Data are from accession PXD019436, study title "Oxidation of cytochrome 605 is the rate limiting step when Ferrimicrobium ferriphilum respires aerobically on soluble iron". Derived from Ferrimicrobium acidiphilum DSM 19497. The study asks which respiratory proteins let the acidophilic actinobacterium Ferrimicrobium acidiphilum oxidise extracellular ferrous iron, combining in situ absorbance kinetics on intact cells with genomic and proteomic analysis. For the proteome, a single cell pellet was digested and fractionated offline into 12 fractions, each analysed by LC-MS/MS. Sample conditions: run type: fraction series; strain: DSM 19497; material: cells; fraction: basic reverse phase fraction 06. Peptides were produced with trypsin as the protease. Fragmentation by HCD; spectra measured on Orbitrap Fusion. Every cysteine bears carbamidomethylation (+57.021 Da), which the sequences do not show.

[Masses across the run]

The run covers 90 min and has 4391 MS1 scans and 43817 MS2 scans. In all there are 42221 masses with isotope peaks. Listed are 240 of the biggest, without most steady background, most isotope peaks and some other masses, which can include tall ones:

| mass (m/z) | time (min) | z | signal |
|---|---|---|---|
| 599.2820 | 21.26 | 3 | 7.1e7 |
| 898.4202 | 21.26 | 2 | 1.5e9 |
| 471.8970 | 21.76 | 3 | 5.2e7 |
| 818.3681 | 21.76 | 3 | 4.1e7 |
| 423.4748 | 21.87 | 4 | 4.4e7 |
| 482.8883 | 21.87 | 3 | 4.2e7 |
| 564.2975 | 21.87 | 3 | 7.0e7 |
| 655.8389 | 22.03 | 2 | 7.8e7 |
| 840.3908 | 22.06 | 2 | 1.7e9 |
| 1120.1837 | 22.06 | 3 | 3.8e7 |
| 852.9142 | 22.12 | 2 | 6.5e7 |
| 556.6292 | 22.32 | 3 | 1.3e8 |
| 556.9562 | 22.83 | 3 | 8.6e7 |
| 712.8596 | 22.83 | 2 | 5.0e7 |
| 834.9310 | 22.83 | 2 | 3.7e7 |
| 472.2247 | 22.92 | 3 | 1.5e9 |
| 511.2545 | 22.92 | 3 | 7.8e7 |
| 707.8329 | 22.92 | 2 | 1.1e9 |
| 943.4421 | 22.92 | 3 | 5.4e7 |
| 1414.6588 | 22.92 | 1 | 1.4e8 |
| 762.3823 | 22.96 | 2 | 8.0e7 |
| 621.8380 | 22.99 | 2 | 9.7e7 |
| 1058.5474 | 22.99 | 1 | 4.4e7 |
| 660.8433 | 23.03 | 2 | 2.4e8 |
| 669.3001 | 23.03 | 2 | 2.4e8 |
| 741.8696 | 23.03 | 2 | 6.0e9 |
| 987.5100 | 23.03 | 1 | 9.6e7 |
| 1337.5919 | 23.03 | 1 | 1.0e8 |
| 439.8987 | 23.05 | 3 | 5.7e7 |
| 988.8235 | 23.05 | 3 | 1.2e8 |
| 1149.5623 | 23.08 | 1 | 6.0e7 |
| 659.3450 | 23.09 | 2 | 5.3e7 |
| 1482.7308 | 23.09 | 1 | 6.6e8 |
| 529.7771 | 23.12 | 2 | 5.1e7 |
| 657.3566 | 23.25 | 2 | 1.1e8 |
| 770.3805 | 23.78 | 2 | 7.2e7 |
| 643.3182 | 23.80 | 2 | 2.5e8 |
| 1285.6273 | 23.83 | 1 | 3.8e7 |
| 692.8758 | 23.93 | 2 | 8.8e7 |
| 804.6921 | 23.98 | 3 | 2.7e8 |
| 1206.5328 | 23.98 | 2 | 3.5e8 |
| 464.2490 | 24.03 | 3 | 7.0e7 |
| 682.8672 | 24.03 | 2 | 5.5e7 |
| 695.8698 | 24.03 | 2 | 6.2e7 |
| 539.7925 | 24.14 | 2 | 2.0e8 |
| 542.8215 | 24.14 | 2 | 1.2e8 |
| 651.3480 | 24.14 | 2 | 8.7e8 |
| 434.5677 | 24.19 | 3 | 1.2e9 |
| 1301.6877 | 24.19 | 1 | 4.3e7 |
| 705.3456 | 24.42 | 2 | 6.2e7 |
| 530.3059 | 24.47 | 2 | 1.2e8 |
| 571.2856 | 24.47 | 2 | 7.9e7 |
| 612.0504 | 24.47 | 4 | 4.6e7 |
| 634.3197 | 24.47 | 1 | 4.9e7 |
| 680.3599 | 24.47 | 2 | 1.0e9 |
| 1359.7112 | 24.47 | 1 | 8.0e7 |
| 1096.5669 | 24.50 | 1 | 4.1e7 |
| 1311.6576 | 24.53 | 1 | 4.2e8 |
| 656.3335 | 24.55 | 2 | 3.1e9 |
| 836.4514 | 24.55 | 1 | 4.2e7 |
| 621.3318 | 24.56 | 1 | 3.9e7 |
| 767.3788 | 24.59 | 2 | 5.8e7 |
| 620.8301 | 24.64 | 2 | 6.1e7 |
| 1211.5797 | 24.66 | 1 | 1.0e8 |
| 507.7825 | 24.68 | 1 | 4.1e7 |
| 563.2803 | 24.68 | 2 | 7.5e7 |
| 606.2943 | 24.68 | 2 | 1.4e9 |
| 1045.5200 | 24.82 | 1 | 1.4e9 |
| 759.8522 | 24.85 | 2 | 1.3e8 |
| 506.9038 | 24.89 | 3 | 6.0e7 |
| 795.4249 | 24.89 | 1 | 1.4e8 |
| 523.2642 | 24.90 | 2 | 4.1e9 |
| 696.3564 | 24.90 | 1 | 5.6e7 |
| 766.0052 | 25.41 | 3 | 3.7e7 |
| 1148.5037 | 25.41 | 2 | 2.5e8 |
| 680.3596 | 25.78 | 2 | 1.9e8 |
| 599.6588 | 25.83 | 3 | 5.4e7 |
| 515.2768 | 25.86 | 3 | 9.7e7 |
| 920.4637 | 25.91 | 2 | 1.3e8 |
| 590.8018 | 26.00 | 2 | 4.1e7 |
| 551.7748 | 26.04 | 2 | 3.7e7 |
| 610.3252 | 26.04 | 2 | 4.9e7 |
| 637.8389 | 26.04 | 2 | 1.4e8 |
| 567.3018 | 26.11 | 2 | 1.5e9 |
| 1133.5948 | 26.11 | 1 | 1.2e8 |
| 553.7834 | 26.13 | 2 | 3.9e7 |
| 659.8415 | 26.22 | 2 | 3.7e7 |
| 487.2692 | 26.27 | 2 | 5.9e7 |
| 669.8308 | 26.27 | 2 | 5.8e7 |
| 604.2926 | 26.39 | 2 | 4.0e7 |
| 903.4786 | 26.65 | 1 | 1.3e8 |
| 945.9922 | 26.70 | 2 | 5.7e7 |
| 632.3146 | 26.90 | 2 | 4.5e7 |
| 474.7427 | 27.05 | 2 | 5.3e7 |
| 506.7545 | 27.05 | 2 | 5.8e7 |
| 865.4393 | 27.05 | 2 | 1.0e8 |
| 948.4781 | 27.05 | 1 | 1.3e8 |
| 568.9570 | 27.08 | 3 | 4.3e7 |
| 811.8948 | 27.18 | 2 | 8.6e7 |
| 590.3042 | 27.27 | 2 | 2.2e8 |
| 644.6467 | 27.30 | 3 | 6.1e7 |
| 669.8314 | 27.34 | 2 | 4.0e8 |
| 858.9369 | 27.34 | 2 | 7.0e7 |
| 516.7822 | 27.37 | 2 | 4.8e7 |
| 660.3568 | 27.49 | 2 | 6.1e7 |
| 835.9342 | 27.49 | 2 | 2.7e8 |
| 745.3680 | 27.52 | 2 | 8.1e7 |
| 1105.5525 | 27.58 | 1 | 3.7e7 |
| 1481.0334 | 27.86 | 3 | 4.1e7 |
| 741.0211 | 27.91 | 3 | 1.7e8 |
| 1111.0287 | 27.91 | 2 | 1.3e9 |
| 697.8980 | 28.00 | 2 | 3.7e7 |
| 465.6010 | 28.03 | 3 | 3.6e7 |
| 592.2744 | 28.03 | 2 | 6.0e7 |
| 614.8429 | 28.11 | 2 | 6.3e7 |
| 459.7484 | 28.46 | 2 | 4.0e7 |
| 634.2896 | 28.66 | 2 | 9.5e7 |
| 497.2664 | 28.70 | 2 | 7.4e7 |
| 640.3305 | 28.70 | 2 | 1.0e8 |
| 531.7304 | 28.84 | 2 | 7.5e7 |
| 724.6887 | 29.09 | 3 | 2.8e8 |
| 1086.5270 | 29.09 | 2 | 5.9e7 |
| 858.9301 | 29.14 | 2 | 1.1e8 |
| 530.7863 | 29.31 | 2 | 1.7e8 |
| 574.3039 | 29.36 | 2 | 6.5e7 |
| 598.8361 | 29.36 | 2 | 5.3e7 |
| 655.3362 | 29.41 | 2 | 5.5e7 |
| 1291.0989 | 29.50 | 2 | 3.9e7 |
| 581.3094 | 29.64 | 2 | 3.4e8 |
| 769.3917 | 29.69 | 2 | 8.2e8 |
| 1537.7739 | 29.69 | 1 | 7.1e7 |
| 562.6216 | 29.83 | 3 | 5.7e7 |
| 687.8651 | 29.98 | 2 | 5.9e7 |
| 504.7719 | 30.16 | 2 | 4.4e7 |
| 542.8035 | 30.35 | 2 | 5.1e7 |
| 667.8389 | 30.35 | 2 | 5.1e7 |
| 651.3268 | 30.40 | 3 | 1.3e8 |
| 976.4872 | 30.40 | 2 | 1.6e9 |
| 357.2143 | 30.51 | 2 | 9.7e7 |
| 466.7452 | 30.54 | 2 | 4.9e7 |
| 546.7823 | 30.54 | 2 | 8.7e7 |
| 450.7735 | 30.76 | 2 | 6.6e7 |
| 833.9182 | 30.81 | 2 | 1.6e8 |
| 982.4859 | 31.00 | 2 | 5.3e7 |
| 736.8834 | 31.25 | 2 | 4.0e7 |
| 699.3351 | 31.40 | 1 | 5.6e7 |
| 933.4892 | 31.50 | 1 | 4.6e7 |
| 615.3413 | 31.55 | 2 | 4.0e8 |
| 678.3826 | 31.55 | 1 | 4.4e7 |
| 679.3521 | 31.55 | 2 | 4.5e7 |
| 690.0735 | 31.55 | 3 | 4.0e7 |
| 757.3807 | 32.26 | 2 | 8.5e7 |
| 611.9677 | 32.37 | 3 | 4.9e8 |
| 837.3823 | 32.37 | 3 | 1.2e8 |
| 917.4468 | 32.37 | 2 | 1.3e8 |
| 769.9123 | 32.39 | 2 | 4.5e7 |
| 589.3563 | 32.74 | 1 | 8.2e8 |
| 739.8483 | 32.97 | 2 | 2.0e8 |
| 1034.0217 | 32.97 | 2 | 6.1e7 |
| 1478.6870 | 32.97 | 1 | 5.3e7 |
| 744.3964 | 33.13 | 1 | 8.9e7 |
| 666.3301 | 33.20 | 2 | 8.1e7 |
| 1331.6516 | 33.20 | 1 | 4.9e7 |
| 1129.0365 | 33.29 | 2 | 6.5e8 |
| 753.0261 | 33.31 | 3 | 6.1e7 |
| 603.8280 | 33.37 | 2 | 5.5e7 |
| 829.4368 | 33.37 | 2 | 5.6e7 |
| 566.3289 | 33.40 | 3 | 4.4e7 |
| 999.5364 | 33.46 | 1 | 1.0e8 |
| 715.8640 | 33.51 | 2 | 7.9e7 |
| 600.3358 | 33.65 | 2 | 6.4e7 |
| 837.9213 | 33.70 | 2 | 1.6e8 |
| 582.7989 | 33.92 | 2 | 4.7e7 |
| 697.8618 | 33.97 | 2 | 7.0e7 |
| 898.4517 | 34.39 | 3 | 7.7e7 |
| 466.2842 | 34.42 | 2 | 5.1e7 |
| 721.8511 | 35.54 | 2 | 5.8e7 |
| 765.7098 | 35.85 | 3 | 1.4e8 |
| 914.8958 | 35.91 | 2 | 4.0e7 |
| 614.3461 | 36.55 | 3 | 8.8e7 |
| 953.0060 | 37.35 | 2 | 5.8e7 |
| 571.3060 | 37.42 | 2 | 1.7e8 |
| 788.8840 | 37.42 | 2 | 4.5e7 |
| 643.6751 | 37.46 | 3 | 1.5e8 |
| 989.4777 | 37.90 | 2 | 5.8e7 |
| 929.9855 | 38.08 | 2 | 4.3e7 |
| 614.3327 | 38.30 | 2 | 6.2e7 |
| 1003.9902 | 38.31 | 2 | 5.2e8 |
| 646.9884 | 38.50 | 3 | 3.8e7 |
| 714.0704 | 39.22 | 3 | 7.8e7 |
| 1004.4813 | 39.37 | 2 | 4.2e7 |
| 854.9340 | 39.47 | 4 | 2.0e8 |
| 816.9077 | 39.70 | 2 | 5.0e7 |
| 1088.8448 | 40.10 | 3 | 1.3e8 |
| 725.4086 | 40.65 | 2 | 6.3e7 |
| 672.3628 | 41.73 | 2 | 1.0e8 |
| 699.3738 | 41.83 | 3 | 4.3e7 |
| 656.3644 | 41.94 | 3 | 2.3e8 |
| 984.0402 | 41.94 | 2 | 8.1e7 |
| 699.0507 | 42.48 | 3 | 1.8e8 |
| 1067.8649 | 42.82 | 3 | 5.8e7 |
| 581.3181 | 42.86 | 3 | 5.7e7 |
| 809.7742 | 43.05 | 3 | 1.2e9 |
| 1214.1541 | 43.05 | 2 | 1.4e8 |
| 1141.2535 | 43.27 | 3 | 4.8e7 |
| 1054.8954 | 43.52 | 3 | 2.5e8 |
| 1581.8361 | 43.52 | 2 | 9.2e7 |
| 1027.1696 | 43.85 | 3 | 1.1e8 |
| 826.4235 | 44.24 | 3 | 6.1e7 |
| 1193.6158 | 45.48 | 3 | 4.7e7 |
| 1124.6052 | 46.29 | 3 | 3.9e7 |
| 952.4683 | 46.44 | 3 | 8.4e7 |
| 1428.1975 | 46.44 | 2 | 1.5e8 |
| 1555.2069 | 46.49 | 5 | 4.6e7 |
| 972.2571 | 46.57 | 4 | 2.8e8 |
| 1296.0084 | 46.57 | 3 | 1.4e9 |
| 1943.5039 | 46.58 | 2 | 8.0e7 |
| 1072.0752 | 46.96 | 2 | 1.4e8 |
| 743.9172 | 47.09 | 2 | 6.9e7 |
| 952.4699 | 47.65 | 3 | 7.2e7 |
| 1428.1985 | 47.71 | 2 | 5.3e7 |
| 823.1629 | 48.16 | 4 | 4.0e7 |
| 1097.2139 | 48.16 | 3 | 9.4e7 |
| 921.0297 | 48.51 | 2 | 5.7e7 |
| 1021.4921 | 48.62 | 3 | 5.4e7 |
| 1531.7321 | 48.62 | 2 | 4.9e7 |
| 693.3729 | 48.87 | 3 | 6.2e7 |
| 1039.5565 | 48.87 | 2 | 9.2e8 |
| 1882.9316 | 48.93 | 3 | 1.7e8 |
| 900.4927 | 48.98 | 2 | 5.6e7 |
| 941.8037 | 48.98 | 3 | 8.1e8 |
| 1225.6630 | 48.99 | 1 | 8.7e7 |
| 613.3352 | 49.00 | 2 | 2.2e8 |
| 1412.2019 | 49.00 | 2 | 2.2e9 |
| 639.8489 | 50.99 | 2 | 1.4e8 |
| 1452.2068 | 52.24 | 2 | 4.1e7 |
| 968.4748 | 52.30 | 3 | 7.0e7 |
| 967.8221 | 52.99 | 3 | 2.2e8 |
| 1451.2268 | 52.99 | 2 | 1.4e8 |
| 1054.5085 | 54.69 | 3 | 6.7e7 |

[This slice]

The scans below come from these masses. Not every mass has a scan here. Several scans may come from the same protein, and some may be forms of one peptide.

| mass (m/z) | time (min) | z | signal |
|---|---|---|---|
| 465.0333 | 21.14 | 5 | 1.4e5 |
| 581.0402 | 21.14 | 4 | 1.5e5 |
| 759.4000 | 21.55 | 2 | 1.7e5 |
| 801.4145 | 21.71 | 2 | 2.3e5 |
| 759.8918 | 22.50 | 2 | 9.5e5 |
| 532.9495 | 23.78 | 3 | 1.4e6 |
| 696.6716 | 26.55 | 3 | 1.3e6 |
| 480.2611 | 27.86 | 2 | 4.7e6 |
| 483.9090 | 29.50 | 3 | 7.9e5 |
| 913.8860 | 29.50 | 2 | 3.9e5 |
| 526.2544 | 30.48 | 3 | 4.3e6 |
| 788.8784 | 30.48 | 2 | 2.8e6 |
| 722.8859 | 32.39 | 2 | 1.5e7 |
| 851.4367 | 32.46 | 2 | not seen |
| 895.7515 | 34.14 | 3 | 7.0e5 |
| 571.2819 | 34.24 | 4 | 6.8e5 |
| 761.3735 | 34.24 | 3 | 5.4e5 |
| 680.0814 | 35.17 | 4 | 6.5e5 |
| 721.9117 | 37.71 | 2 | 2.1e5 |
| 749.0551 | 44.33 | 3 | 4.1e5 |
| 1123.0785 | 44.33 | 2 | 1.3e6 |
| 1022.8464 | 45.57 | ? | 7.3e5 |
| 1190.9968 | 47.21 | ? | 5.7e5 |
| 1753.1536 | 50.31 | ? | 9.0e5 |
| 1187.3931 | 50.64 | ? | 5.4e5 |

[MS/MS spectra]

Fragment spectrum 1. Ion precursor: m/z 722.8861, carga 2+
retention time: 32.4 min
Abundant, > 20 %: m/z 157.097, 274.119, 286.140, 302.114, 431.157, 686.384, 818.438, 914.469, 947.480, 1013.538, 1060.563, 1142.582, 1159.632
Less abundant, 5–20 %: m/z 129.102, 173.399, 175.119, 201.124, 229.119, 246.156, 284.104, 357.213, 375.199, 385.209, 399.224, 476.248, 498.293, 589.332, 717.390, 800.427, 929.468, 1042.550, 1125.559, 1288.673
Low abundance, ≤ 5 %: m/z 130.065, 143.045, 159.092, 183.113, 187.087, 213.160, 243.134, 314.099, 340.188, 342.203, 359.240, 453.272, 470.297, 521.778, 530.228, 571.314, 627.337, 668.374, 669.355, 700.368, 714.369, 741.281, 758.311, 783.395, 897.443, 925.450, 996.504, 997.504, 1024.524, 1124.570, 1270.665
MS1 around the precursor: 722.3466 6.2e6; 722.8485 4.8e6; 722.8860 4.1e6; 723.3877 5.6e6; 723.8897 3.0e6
Fragment ions:
| m/z | ion |
|---|---|
| 129.102 | a2 |
| 157.097 | b2 |
| 175.119 | y1 |
| 201.124 | internal-VE-CO |
| 213.160 | internal-VL |
| 229.119 | internal-VE |
| 243.134 | internal-LE |
| 246.156 | y2 |
| 286.140 | b3 |
| 342.203 | internal-EVL |
| 357.213 | a4 |
| 375.199 | y3 |
| 385.209 | b4 |
| 470.297 | a5 |
| 476.248 | y4 |
| 498.293 | b5 |
| 521.778 | y9-H2O(2+) |
| 571.314 | y5-H2O |
| 589.332 | y5 |
| 627.337 | b6 |
| 700.368 | y6-NH3 |
| 714.369 | p-NH3(2+) |
| 717.390 | y6 |
| 800.427 | y7-H2O |
| 818.438 | y7 |
| 929.468 | y8-H2O |
| 947.480 | y8 |
| 1042.550 | y9-H2O |
| 1060.563 | y9 |
| 1159.632 | y10 |
| 1270.665 | b12 |
| 1288.673 | y11 |
Proposed peptides:
  GVEVLETQLTQ(deam)AR	firm, 99%
From: Cell wall synthesis protein Wag31 (divIVA, A0A0D8FTM7)

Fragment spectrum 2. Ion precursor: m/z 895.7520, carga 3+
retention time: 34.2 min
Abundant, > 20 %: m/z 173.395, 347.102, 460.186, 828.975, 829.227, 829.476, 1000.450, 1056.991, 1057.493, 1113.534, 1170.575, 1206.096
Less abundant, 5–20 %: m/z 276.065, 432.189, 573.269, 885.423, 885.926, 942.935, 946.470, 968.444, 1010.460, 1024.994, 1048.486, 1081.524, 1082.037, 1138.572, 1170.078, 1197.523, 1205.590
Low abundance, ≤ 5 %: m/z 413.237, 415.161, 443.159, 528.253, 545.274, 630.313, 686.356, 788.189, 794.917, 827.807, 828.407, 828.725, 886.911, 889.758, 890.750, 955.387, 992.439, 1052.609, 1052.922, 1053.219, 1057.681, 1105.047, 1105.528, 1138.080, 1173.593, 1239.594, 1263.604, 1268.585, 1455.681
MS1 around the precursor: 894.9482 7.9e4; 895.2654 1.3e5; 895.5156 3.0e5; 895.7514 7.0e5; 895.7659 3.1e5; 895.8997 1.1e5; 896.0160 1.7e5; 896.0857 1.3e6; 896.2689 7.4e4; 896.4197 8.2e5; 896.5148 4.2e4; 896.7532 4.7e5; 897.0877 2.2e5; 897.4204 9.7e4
Fragment ions:
| m/z | ion |
|---|---|
| 276.065 | b2 |
| 347.102 | b3 |
| 413.237 | internal-DALL |
| 432.189 | a4 |
| 460.186 | b4 |
| 545.274 | a5 |
| 573.269 | b5 |
| 686.356 | b6 |
| 828.407 | y14(2+) |
| 885.423 | y15(2+) |
| 885.926 | y15(2+) 13C |
| 942.935 | y16(2+) |
| 968.444 | y17-CH4SO(2+) |
| 1000.450 | y17(2+) |
| 1010.460 | y8 |
| 1024.994 | y18-CH4SO(2+) |
| 1048.486 | y18-NH3(2+) |
| 1056.991 | y18(2+) |
| 1057.493 | y18(2+) 13C |
| 1113.534 | y19(2+) |
| 1138.080 | y20-CH4SO(2+) |
| 1138.572 | y20-CH4SO(2+) 13C |
| 1170.078 | y20(2+) |
| 1170.575 | y20(2+) 13C |
| 1173.593 | y21-CH4SO(2+) |
| 1205.590 | y21(2+) |
| 1206.096 | y21(2+) 13C |
| 1239.594 | y10 |
| 1455.681 | y12 |
Proposed peptides:
  CDALLLDDNSISETKPYM(ox)EIGER	firm, 99%
From: FeS cluster assembly protein SufB (sufB, A0A0D8FY05)

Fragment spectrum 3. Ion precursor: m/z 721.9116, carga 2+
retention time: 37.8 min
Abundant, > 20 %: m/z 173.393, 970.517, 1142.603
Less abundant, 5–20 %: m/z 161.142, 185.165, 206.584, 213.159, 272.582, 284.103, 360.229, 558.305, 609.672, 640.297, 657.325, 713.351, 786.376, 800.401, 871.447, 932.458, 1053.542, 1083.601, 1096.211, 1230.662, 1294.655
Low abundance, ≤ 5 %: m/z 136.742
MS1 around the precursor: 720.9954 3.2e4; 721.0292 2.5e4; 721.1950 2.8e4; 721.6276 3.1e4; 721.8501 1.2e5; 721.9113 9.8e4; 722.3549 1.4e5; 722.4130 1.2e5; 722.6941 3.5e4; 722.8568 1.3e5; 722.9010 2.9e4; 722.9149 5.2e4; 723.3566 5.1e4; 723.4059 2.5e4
Fragment ions:
| m/z | ion |
|---|---|
| 185.165 | a2 |
| 213.159 | b2 |
| 360.229 | b3 |
| 558.305 | y4 |
| 800.401 | y6 |
| 871.447 | y7 |
| 970.517 | y8 |
| 1083.601 | y9 |
| 1230.662 | y10 |
Proposed peptides:
  VLFIVANQPWQK	firm, 99%
From: Probable nicotinate-nucleotide adenylyltransferase (nadD, A0A0D8FYX9)

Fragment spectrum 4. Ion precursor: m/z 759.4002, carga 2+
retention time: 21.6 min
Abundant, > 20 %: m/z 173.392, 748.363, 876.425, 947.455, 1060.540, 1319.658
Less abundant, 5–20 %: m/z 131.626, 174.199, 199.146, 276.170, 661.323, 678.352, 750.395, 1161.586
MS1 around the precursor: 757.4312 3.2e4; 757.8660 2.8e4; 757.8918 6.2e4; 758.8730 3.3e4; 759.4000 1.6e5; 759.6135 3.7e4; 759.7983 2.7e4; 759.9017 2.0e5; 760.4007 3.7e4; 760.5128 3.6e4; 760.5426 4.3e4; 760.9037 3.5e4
Fragment ions:
| m/z | ion |
|---|---|
| 199.146 | b2 |
| 276.170 | y2 |
| 661.323 | y6 |
| 748.363 | y7 |
| 750.395 | p-H2O(2+) |
| 876.425 | y8 |
| 947.455 | y9 |
| 1060.540 | y10 |
| 1161.586 | y11 |
| 1319.658 | y13 |
Proposed peptides:
  VVGTTIAQSGQAETR	firm, 99%
From: Uncharacterized protein (FEAC_28590, A0A0D8FT40)

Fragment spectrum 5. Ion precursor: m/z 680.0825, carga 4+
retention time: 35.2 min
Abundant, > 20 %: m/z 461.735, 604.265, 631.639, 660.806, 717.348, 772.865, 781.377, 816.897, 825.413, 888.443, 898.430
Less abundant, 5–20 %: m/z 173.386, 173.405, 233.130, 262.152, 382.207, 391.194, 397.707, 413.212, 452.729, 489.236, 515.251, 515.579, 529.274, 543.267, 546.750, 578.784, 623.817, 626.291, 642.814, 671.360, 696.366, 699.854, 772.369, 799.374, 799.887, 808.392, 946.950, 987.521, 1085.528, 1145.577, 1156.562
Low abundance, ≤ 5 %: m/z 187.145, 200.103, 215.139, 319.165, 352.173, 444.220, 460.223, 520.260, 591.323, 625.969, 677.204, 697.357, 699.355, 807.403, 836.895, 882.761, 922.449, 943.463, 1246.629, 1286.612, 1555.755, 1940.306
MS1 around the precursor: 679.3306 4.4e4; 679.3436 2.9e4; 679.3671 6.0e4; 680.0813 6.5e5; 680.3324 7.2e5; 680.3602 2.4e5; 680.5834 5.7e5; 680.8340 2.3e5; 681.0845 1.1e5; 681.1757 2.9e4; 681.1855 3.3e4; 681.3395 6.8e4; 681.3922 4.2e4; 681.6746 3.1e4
Fragment ions:
| m/z | ion |
|---|---|
| 262.152 | y2 |
| 382.207 | b5 |
| 413.212 | b9(2+) |
| 452.729 | b10-H2O(2+) |
| 461.735 | b10(2+) |
| 543.267 | b11(2+) |
| 578.784 | b12(2+) |
| 642.814 | b13(2+) |
| 696.366 | b8 |
| 699.355 | b14(2+) |
| 699.854 | b14(2+) 13C |
| 772.369 | y13-NH3(2+) |
| 772.865 | y13-NH3(2+) 13C |
| 807.403 | b9-H2O |
| 808.392 | b9-NH3 |
| 825.413 | b9 |
| 1085.528 | b11 |
| 1156.562 | b12 |
Proposed peptides:
  AGGPVKGEEPYAQLIDDVTRDDQSR isolated at M+1	fair, 80%
From: Glucose-6-phosphate 1-dehydrogenase (zwf1, A0A0D8FXE6), if the peptide is right

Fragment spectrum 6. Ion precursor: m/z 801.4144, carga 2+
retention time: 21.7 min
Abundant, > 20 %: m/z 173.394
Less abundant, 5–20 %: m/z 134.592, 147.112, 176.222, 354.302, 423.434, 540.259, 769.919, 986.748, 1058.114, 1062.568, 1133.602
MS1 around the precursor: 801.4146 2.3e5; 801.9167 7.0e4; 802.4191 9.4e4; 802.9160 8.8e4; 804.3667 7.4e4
Fragment ions:
| m/z | ion |
|---|---|
| 147.112 | y1 |
| 540.259 | b5 |
| 1062.568 | y10 |
| 1133.602 | y11 |
Proposed peptides:
  M(ox)IHAAPETTSTIVSK	tentative, 60%
From: FeS cluster assembly protein SufB (sufB, A0A0D8FY05), if the peptide is right

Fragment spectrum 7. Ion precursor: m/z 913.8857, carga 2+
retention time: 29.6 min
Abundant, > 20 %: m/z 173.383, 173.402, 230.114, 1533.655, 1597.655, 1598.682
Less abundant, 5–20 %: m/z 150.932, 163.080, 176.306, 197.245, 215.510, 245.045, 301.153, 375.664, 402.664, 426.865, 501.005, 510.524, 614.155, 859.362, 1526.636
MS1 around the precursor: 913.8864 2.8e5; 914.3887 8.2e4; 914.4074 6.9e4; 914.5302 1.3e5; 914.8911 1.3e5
Fragment ions:
| m/z | ion |
|---|---|
| 230.114 | y2 |
| 301.153 | y3 |
| 859.362 | b7 |
| 1526.636 | b13 |
| 1597.655 | b14 |
Proposed peptides:
  HDDYNTLTQGSM(ox)FAPN	tentative, 60%
From: Uncharacterized protein (FEAC_28590, A0A0D8FT40), if the peptide is right

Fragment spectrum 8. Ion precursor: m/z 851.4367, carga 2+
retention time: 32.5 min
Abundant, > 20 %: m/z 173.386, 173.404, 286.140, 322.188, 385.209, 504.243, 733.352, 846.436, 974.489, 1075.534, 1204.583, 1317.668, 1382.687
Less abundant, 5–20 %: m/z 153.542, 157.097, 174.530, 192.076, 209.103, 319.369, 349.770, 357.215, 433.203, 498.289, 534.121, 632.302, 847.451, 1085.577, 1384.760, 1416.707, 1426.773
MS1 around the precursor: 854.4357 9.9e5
Relative to scan 1, this peptide measures about 257.10 Da heavier. Recurring here: scan 1's b2, b3, b4 and b5. Shifted by that mass: that scan's y3 to 632.302 (y5 here), y4 to 733.352 (y6 here), y5 to 846.436 (y7 here), y6 to 974.489 (y8 here), y7 to 1075.534 (y9 here).
Fragment ions:
| m/z | ion |
|---|---|
| 157.097 | b2 |
| 286.140 | b3 |
| 357.215 | a4 |
| 385.209 | b4 |
| 433.203 | y3 |
| 498.289 | b5 |
| 504.243 | y4 |
| 632.302 | y5 |
| 733.352 | y6 |
| 846.436 | y7 |
| 974.489 | y8 |
| 1075.534 | y9 |
| 1204.583 | y10 |
| 1317.668 | y11 |
| 1416.707 | y12 |
Proposed peptides:
  GVEVLETQLTQAREE	firm, 99%
From: Cell wall synthesis protein Wag31 (divIVA, A0A0D8FTM7)

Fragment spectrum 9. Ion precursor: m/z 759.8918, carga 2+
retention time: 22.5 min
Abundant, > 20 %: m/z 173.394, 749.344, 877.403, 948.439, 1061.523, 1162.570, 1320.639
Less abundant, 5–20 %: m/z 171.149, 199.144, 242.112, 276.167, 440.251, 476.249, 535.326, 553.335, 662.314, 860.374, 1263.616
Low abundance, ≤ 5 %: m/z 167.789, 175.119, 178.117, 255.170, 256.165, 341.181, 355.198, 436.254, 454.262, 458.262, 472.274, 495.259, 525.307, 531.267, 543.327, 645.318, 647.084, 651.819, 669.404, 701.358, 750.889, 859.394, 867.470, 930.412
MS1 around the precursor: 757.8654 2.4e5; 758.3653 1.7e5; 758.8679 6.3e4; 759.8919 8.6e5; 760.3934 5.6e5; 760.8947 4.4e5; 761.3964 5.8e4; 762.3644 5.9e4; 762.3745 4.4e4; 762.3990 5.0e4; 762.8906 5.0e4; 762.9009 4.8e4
Compared with scan 4, this peptide measures about 0.98 Da heavier. Shared peaks include that scan's b2 and y2. Moved by the same mass: that scan's y6 to 662.314, y7 to 749.344, y8 to 877.403, y9 to 948.439, y10 to 1061.523.
Fragment ions:
| m/z | ion |
|---|---|
| 171.149 | a2 |
| 175.119 | y1 |
| 199.144 | b2 |
| 256.165 | b3 |
| 276.167 | y2 |
| 440.251 | b5-H2O |
| 458.262 | b5 |
| 476.249 | y4 |
| 531.267 | y10(2+) |
| 553.335 | b6-H2O |
| 651.819 | y13-H2O(2+) |
| 662.314 | y6 |
| 701.358 | y14-H2O(2+) |
| 749.344 | y7 |
| 750.889 | p-H2O(2+) |
| 859.394 | y8-H2O |
| 860.374 | y8-NH3 |
| 877.403 | y8 |
| 948.439 | y9 |
| 1061.523 | y10 |
| 1162.570 | y11 |
| 1263.616 | y12 |
| 1320.639 | y13 |
Proposed peptides:
  VVGTTIAQSGQ(deam)AETR	firm, 98%
From: Uncharacterized protein (FEAC_28590, A0A0D8FT40)

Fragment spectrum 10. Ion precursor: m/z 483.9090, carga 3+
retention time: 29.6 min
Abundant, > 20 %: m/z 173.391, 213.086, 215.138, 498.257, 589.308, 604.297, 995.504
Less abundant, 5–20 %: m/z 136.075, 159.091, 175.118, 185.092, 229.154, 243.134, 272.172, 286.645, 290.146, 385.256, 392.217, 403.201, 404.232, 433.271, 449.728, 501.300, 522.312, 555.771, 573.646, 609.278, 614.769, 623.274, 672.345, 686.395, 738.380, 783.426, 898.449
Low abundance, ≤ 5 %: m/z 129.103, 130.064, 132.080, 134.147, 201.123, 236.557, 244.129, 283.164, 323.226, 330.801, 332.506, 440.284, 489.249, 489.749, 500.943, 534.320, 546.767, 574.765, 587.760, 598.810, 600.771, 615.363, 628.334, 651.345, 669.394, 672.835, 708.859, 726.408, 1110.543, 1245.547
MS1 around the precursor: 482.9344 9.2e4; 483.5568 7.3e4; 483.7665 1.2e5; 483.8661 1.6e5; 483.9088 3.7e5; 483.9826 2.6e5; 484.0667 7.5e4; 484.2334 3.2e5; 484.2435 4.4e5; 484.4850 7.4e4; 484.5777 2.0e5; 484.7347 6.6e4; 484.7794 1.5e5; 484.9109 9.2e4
Fragment ions:
| m/z | ion |
|---|---|
| 175.118 | y1 |
| 185.092 | internal-PD-CO |
| 213.086 | internal-PD |
| 215.138 | a2 |
| 243.134 | b2 |
| 272.172 | y2 |
| 385.256 | y3 |
| 392.217 | y7(2+) |
| 403.201 | y11(3+) |
| 449.728 | y8(2+) |
| 489.249 | y9-H2O(2+) |
| 489.749 | y9-NH3(2+) |
| 498.257 | y9(2+) |
| 522.312 | y4 |
| 546.767 | y10-H2O(2+) |
| 555.771 | y10(2+) |
| 604.297 | y11(2+) |
| 726.408 | y6 |
| 783.426 | y7 |
| 898.449 | y8 |
| 995.504 | y9 |
| 1110.543 | y10 |
Proposed peptides:
  LEPDPDGGFHIPR	firm, 99%
From: Peroxiredoxin OsmC (osmC, A0A0D8FQ95)

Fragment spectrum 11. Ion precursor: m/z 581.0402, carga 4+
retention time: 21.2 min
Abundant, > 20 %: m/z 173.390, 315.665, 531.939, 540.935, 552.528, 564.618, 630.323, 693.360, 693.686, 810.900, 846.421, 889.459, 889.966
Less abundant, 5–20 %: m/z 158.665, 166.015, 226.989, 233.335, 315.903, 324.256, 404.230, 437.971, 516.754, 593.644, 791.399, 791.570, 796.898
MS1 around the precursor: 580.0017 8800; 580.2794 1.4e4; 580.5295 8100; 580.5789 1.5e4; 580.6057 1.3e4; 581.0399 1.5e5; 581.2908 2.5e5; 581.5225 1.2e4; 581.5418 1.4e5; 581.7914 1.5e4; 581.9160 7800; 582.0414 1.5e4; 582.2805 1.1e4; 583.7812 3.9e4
Fragment ions:
| m/z | ion |
|---|---|
| 315.665 | y6(2+) |
| 404.230 | y4 |
| 516.754 | y10(2+) |
| 540.935 | b15(3+) |
| 564.618 | b16(3+) |
| 630.323 | y6 |
| 693.360 | y20(3+) |
| 791.399 | y15(2+) |
| 810.900 | b15(2+) |
| 846.421 | b16(2+) |
| 889.459 | y17(2+) |
| 889.966 | y17(2+) 13C |
Proposed peptides:
  DQDGKPVDALHIHGHAPEAASR	good, 90%
From: Phosphoribulokinase (prk, A0A0D8FVP7)

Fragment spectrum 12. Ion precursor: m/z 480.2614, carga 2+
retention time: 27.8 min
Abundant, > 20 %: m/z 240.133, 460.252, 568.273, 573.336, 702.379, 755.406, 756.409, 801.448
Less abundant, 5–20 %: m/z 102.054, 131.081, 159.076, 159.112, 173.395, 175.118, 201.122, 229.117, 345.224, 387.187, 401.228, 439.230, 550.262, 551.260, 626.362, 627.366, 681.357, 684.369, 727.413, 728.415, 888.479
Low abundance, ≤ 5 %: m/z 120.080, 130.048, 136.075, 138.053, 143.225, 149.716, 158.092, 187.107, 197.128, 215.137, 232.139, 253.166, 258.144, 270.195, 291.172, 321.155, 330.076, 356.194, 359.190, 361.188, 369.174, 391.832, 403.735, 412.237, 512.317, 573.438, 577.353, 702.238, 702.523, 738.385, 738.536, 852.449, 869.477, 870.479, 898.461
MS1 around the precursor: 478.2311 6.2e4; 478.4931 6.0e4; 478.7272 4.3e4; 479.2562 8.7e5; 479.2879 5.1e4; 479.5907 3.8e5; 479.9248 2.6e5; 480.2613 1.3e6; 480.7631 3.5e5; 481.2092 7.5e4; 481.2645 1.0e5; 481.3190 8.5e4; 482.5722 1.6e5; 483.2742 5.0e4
Fragment ions:
| m/z | ion |
|---|---|
| 102.054 | Imm-E |
| 131.081 | a2 |
| 158.092 | y1-NH3 |
| 159.076 | b2 |
| 159.112 | internal-SV-CO |
| 175.118 | y1 |
| 187.107 | internal-SV |
| 201.122 | internal-VE-CO |
| 229.117 | internal-VE |
| 232.139 | y2 |
| 240.133 | b3-H2O |
| 258.144 | b3 |
| 345.224 | y3 |
| 359.190 | a4 |
| 369.174 | b4-H2O |
| 387.187 | b4 |
| 401.228 | y7(2+) |
| 460.252 | y4 |
| 573.336 | y5 |
| 684.369 | y6-H2O |
| 702.379 | y6 |
| 801.448 | y7 |
| 870.479 | y8-H2O |
| 888.479 | y8 |
Proposed peptides:
  ASVELDLGR	firm, 99%
From: FeS cluster assembly protein SufB (sufB, A0A0D8FY05)

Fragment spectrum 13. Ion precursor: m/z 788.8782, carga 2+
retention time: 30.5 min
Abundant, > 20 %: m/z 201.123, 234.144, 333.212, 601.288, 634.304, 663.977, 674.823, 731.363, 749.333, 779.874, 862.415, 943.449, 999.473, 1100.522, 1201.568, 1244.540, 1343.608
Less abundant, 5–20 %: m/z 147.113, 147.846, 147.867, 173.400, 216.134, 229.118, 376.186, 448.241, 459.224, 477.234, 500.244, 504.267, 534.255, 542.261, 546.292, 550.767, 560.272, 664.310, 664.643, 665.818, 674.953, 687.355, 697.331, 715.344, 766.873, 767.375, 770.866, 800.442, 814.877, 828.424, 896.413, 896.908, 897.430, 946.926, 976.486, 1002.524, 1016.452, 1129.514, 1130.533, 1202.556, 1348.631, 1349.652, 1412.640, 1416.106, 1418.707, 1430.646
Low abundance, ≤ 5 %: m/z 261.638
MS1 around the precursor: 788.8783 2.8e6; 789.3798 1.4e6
Fragment ions:
| m/z | ion |
|---|---|
| 147.113 | y1 |
| 201.123 | a2 |
| 216.134 | y2-H2O |
| 229.118 | b2 |
| 234.144 | y2 |
| 333.212 | y3 |
| 376.186 | b3 |
| 448.241 | y4 |
| 459.224 | b4-H2O |
| 477.234 | b4 |
| 500.244 | y9(2+) |
| 550.767 | y10(2+) |
| 560.272 | b5-H2O |
| 601.288 | y11(2+) |
| 634.304 | y6 |
| 665.818 | y12-H2O(2+) |
| 674.823 | y12(2+) |
| 697.331 | b6-H2O |
| 715.344 | b6 |
| 731.363 | y13(2+) |
| 749.333 | y7 |
| 779.874 | p-H2O(2+) |
| 828.424 | b7 |
| 862.415 | y8 |
| 943.449 | b8 |
| 999.473 | y9 |
| 1100.522 | y10 |
| 1129.514 | b10 |
| 1201.568 | y11 |
| 1244.540 | b11 |
| 1343.608 | b12 |
| 1348.631 | y12 |
| 1412.640 | b13-H2O |
| 1430.646 | b13 |
Proposed peptides:
  DIFTTHLDGQ(deam)DVSK	firm, 98%
From: Uncharacterized protein (FEAC_28590, A0A0D8FT40)

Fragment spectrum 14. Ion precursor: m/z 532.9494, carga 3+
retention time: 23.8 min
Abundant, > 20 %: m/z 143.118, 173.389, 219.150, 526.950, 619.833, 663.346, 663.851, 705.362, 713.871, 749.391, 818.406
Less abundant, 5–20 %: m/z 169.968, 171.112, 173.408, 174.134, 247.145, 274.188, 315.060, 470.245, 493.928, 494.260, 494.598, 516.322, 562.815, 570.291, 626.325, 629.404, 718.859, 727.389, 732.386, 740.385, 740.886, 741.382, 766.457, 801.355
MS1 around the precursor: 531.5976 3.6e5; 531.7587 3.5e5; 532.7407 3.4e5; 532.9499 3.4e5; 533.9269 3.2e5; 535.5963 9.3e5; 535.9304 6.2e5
Fragment ions:
| m/z | ion |
|---|---|
| 143.118 | a2 |
| 171.112 | b2 |
| 274.188 | y2 |
| 516.322 | y4 |
| 526.950 | p-H2O(3+) |
| 562.815 | y9(2+) |
| 619.833 | y10(2+) |
| 629.404 | y5 |
| 663.346 | y11(2+) |
| 663.851 | y11(2+) 13C |
| 705.362 | y12-NH3(2+) |
| 713.871 | y12(2+) |
| 740.385 | y13-H2O(2+) |
| 740.886 | y13-NH3(2+) |
| 741.382 | y13-NH3(2+) 13C |
| 749.391 | y13(2+) |
| 766.457 | y6 |
Proposed peptides:
  VATSNTEQHLIEVR	firm, 99%
From: Demethylmenaquinone methyltransferase (ubiE1, A0A0D8FW31)

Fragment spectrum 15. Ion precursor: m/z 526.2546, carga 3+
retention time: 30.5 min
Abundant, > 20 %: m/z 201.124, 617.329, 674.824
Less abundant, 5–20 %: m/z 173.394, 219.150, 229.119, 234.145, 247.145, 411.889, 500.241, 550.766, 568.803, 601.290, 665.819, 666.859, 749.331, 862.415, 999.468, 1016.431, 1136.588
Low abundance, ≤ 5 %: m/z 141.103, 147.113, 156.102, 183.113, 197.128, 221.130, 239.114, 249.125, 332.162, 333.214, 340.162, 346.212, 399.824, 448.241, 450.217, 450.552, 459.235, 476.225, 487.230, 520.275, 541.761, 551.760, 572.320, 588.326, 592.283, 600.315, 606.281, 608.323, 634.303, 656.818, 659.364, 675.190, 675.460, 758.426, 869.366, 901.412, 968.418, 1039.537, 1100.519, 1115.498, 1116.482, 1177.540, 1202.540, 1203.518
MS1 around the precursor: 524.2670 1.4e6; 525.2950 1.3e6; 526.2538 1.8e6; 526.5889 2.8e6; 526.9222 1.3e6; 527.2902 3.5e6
The same neutral mass as scan 13, in a different charge state and at about the same time. The peaks in common include scan 13's y7, y8, y9, y9(2+), y10, y10(2+), y11(2+) and y12(2+).
Fragment ions:
| m/z | ion |
|---|---|
| 147.113 | y1 |
| 201.124 | a2 |
| 221.130 | internal-FT-CO |
| 229.119 | b2 |
| 234.145 | y2 |
| 239.114 | internal-TH |
| 249.125 | internal-FT |
| 333.214 | y3 |
| 340.162 | internal-TTH |
| 448.241 | y4 |
| 450.217 | y12(3+) |
| 450.552 | y12(3+) 13C |
| 487.230 | internal-FTTH |
| 500.241 | y9(2+) |
| 541.761 | y10-H2O(2+) |
| 550.766 | y10(2+) |
| 592.283 | y11-H2O(2+) |
| 601.290 | y11(2+) |
| 634.303 | y6 |
| 665.819 | y12-H2O(2+) |
| 674.824 | y12(2+) |
| 749.331 | y7 |
| 862.415 | y8 |
| 999.468 | y9 |
| 1100.519 | y10 |
Proposed peptides:
  DIFTTHLDGQ(deam)DVSK	good, 95%
From: Uncharacterized protein (FEAC_28590, A0A0D8FT40)

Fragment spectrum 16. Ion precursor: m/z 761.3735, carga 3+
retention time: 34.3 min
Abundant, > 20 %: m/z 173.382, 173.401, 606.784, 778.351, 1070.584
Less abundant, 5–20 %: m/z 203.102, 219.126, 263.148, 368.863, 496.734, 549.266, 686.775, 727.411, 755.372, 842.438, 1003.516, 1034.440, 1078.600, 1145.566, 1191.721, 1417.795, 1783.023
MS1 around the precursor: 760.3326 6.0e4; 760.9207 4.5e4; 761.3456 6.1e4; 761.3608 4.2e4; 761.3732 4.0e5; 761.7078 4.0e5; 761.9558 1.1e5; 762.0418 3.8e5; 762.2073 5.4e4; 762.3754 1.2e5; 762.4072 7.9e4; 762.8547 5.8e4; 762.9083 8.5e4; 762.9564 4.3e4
Fragment ions:
| m/z | ion |
|---|---|
| 263.148 | b4(2+) |
| 549.266 | b9(2+) |
| 606.784 | b10(2+) |
| 727.411 | y5 |
| 755.372 | p-H2O(3+) |
| 778.351 | b13(2+) |
| 842.438 | y6 |
Proposed peptides:
  RRPDESNLEDVEDLYLYR	good, 90%
From: RNA polymerase sigma factor (sigR, A0A0D8FUK9)

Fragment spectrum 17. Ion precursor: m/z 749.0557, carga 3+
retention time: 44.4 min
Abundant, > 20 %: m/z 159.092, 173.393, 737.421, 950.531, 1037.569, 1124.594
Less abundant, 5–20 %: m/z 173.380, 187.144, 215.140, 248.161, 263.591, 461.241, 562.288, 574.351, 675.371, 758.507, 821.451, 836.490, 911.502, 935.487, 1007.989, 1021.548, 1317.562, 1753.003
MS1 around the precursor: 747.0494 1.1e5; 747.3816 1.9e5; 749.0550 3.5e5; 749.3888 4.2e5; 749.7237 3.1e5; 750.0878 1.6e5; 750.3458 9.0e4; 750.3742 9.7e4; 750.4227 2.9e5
Fragment ions:
| m/z | ion |
|---|---|
| 159.092 | Imm-W |
| 187.144 | a2 |
| 215.140 | b2 |
| 248.161 | y2 |
| 461.241 | b4-H2O |
| 562.288 | b5-H2O |
| 574.351 | y5 |
| 675.371 | b6-H2O |
| 737.421 | y6 |
| 821.451 | b7 |
| 836.490 | y7 |
| 935.487 | b8 |
| 950.531 | y8 |
| 1037.569 | y9 |
| 1124.594 | y10 |
Proposed peptides:
  ITYTTIQNWSSNVYNLVTK	firm, 99%
From: FeS cluster assembly protein SufB (sufB, A0A0D8FY05)

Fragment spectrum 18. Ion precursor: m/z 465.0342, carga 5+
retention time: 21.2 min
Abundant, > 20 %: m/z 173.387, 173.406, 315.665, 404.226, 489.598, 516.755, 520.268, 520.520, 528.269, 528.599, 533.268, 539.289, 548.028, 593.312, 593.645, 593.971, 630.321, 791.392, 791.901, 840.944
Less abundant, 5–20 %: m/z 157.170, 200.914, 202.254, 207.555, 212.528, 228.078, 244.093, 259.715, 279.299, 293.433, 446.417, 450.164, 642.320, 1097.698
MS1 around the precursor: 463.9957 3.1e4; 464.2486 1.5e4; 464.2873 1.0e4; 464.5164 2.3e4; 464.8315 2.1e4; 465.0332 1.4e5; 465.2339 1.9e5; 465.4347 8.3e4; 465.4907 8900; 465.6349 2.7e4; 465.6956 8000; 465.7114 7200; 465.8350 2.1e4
Same neutral mass as scan 11, at another charge and at about the same time. Recurring here: that scan's y4, y6, y6(2+), y10(2+) and y15(2+).
Fragment ions:
| m/z | ion |
|---|---|
| 244.093 | b2 |
| 315.665 | y6(2+) |
| 404.226 | y4 |
| 489.598 | y14(3+) |
| 516.755 | y10(2+) |
| 533.268 | y5 |
| 593.312 | y17(3+) |
| 593.645 | y17(3+) 13C |
| 630.321 | y6 |
| 791.392 | y15(2+) |
| 791.901 | y15(2+) 13C |
| 840.944 | y16(2+) |
Proposed peptides:
  DQDGKPVDALHIHGHAPEAASR	good, 90%
From: Phosphoribulokinase (prk, A0A0D8FVP7)

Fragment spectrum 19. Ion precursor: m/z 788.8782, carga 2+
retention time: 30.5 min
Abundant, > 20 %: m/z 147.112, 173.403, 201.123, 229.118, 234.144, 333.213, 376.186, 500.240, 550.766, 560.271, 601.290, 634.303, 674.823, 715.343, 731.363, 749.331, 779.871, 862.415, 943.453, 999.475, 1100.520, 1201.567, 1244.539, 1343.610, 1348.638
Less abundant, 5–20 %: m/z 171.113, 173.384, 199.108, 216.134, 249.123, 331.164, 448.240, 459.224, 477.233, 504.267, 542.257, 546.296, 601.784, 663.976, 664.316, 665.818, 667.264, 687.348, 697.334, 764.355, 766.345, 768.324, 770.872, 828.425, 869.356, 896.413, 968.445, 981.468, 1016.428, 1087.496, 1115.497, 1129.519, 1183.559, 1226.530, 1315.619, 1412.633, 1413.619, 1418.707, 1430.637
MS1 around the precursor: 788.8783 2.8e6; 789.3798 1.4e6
Same precursor as scan 13 and at about the same time. Shared peaks include scan 13's y9(2+), y10, y10(2+), y11, y11(2+), y12, y12(2+) and y13(2+).
Fragment ions:
| m/z | ion |
|---|---|
| 147.112 | y1 |
| 201.123 | a2 |
| 216.134 | y2-H2O |
| 229.118 | b2 |
| 234.144 | y2 |
| 249.123 | internal-FT |
| 333.213 | y3 |
| 376.186 | b3 |
| 448.240 | y4 |
| 459.224 | b4-H2O |
| 477.233 | b4 |
| 500.240 | y9(2+) |
| 550.766 | y10(2+) |
| 560.271 | b5-H2O |
| 601.290 | y11(2+) |
| 634.303 | y6 |
| 665.818 | y12-H2O(2+) |
| 674.823 | y12(2+) |
| 687.348 | a6 |
| 697.334 | b6-H2O |
| 715.343 | b6 |
| 731.363 | y13(2+) |
| 749.331 | y7 |
| 779.871 | p-H2O(2+) |
| 828.425 | b7 |
| 862.415 | y8 |
| 943.453 | b8 |
| 981.468 | y9-H2O |
| 999.475 | y9 |
| 1100.520 | y10 |
| 1129.519 | b10 |
| 1183.559 | y11-H2O |
| 1201.567 | y11 |
| 1226.530 | b11-H2O |
| 1244.539 | b11 |
| 1315.619 | a12 |
| 1343.610 | b12 |
| 1348.638 | y12 |
| 1412.633 | b13-H2O |
| 1413.619 | b13-NH3 |
| 1430.637 | b13 |
Proposed peptides:
  DIFTTHLDGQ(deam)DVSK	firm, 98%
From: Uncharacterized protein (FEAC_28590, A0A0D8FT40)

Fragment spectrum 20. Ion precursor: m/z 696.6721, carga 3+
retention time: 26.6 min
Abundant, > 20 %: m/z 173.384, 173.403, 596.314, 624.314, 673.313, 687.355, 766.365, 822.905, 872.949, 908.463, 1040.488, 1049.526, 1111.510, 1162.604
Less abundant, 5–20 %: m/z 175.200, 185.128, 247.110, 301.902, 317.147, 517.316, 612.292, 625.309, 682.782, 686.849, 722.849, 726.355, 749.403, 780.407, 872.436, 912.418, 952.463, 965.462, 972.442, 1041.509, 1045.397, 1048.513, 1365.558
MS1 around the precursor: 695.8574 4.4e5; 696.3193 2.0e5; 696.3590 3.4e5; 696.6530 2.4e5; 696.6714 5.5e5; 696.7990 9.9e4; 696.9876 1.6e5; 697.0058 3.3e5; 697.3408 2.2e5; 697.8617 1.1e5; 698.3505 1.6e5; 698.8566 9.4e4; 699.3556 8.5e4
Fragment ions:
| m/z | ion |
|---|---|
| 673.313 | y14(2+) |
| 722.849 | y15(2+) |
| 726.355 | y7 |
| 766.365 | y16(2+) |
| 822.905 | y17(2+) |
| 872.436 | y18(2+) |
| 912.418 | y9 |
| 965.462 | y20(2+) |
| 1040.488 | y11 |
| 1048.513 | b11 |
| 1111.510 | y12 |
Proposed peptides:
  ASGEVLSVAYAGAGQ(deam)HQDAGAK	fair, 80%
From: FeS cluster assembly protein SufB (sufB, A0A0D8FY05), if the peptide is right

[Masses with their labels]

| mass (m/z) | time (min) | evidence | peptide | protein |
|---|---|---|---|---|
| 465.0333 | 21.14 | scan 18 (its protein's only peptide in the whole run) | DQDGKPVDALHIHGHAPEAASR | prk (rests on one peptide) |
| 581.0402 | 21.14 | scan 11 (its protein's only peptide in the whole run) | DQDGKPVDALHIHGHAPEAASR | prk (rests on one peptide) |
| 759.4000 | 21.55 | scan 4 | VVGTTIAQSGQAETR | Uncharacterized protein (A0A0D8FT40) |
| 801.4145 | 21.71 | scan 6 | M(ox)IHAAPETTSTIVSK (uncertain) | sufB, if the peptide is right |
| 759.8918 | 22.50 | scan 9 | VVGTTIAQSGQ(deam)AETR | Uncharacterized protein (A0A0D8FT40) |
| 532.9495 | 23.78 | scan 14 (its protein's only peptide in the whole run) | VATSNTEQHLIEVR | ubiE1 (rests on one peptide) |
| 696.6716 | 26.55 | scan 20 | ASGEVLSVAYAGAGQ(deam)HQDAGAK (uncertain) | sufB, if the peptide is right |
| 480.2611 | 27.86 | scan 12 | ASVELDLGR | sufB |
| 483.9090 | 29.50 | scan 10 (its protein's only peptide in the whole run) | LEPDPDGGFHIPR | osmC (rests on one peptide) |
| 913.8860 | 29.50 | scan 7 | HDDYNTLTQGSM(ox)FAPN (uncertain) | Uncharacterized protein (A0A0D8FT40), if the peptide is right |
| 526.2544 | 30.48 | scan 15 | DIFTTHLDGQ(deam)DVSK | Uncharacterized protein (A0A0D8FT40) |
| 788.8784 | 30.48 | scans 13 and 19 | DIFTTHLDGQ(deam)DVSK | Uncharacterized protein (A0A0D8FT40) |
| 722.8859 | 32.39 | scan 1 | GVEVLETQLTQ(deam)AR | divIVA |
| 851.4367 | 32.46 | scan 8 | GVEVLETQLTQAREE | divIVA |
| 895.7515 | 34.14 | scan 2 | CDALLLDDNSISETKPYM(ox)EIGER | sufB |
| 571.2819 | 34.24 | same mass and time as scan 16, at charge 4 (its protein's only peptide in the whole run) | RRPDESNLEDVEDLYLYR | sigR (rests on one peptide) |
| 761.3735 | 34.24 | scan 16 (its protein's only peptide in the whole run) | RRPDESNLEDVEDLYLYR | sigR (rests on one peptide) |
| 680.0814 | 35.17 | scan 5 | AGGPVKGEEPYAQLIDDVTRDDQSR isolated at M+1 (uncertain) | zwf1, if the peptide is right |
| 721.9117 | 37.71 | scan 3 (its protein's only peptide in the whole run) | VLFIVANQPWQK | nadD (rests on one peptide) |
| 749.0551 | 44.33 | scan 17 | ITYTTIQNWSSNVYNLVTK | sufB |
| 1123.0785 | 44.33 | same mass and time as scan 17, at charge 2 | ITYTTIQNWSSNVYNLVTK | sufB |
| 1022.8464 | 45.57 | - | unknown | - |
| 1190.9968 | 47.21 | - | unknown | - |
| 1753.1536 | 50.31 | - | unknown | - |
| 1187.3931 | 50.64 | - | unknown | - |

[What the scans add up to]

- Scans 1 and 8: 2 peptides of Cell wall synthesis protein Wag31 (divIVA, A0A0D8FTM7). These scans cover residues 38-52 of its 277 residues.
- Scans 2, 12 and 17: 3 peptides of FeS cluster assembly protein SufB (sufB, A0A0D8FY05). These scans cover residues 2-10, 257-275 and 376-398 of its 466 residues. Scans 6 and 20 may belong here too.
- Scans 4, 9, 13, 15 and 19: 2 peptides of Uncharacterized protein (FEAC_28590, A0A0D8FT40). These scans cover residues 163-176 and 272-286 of its 302 residues. Scan 7 may belong here too.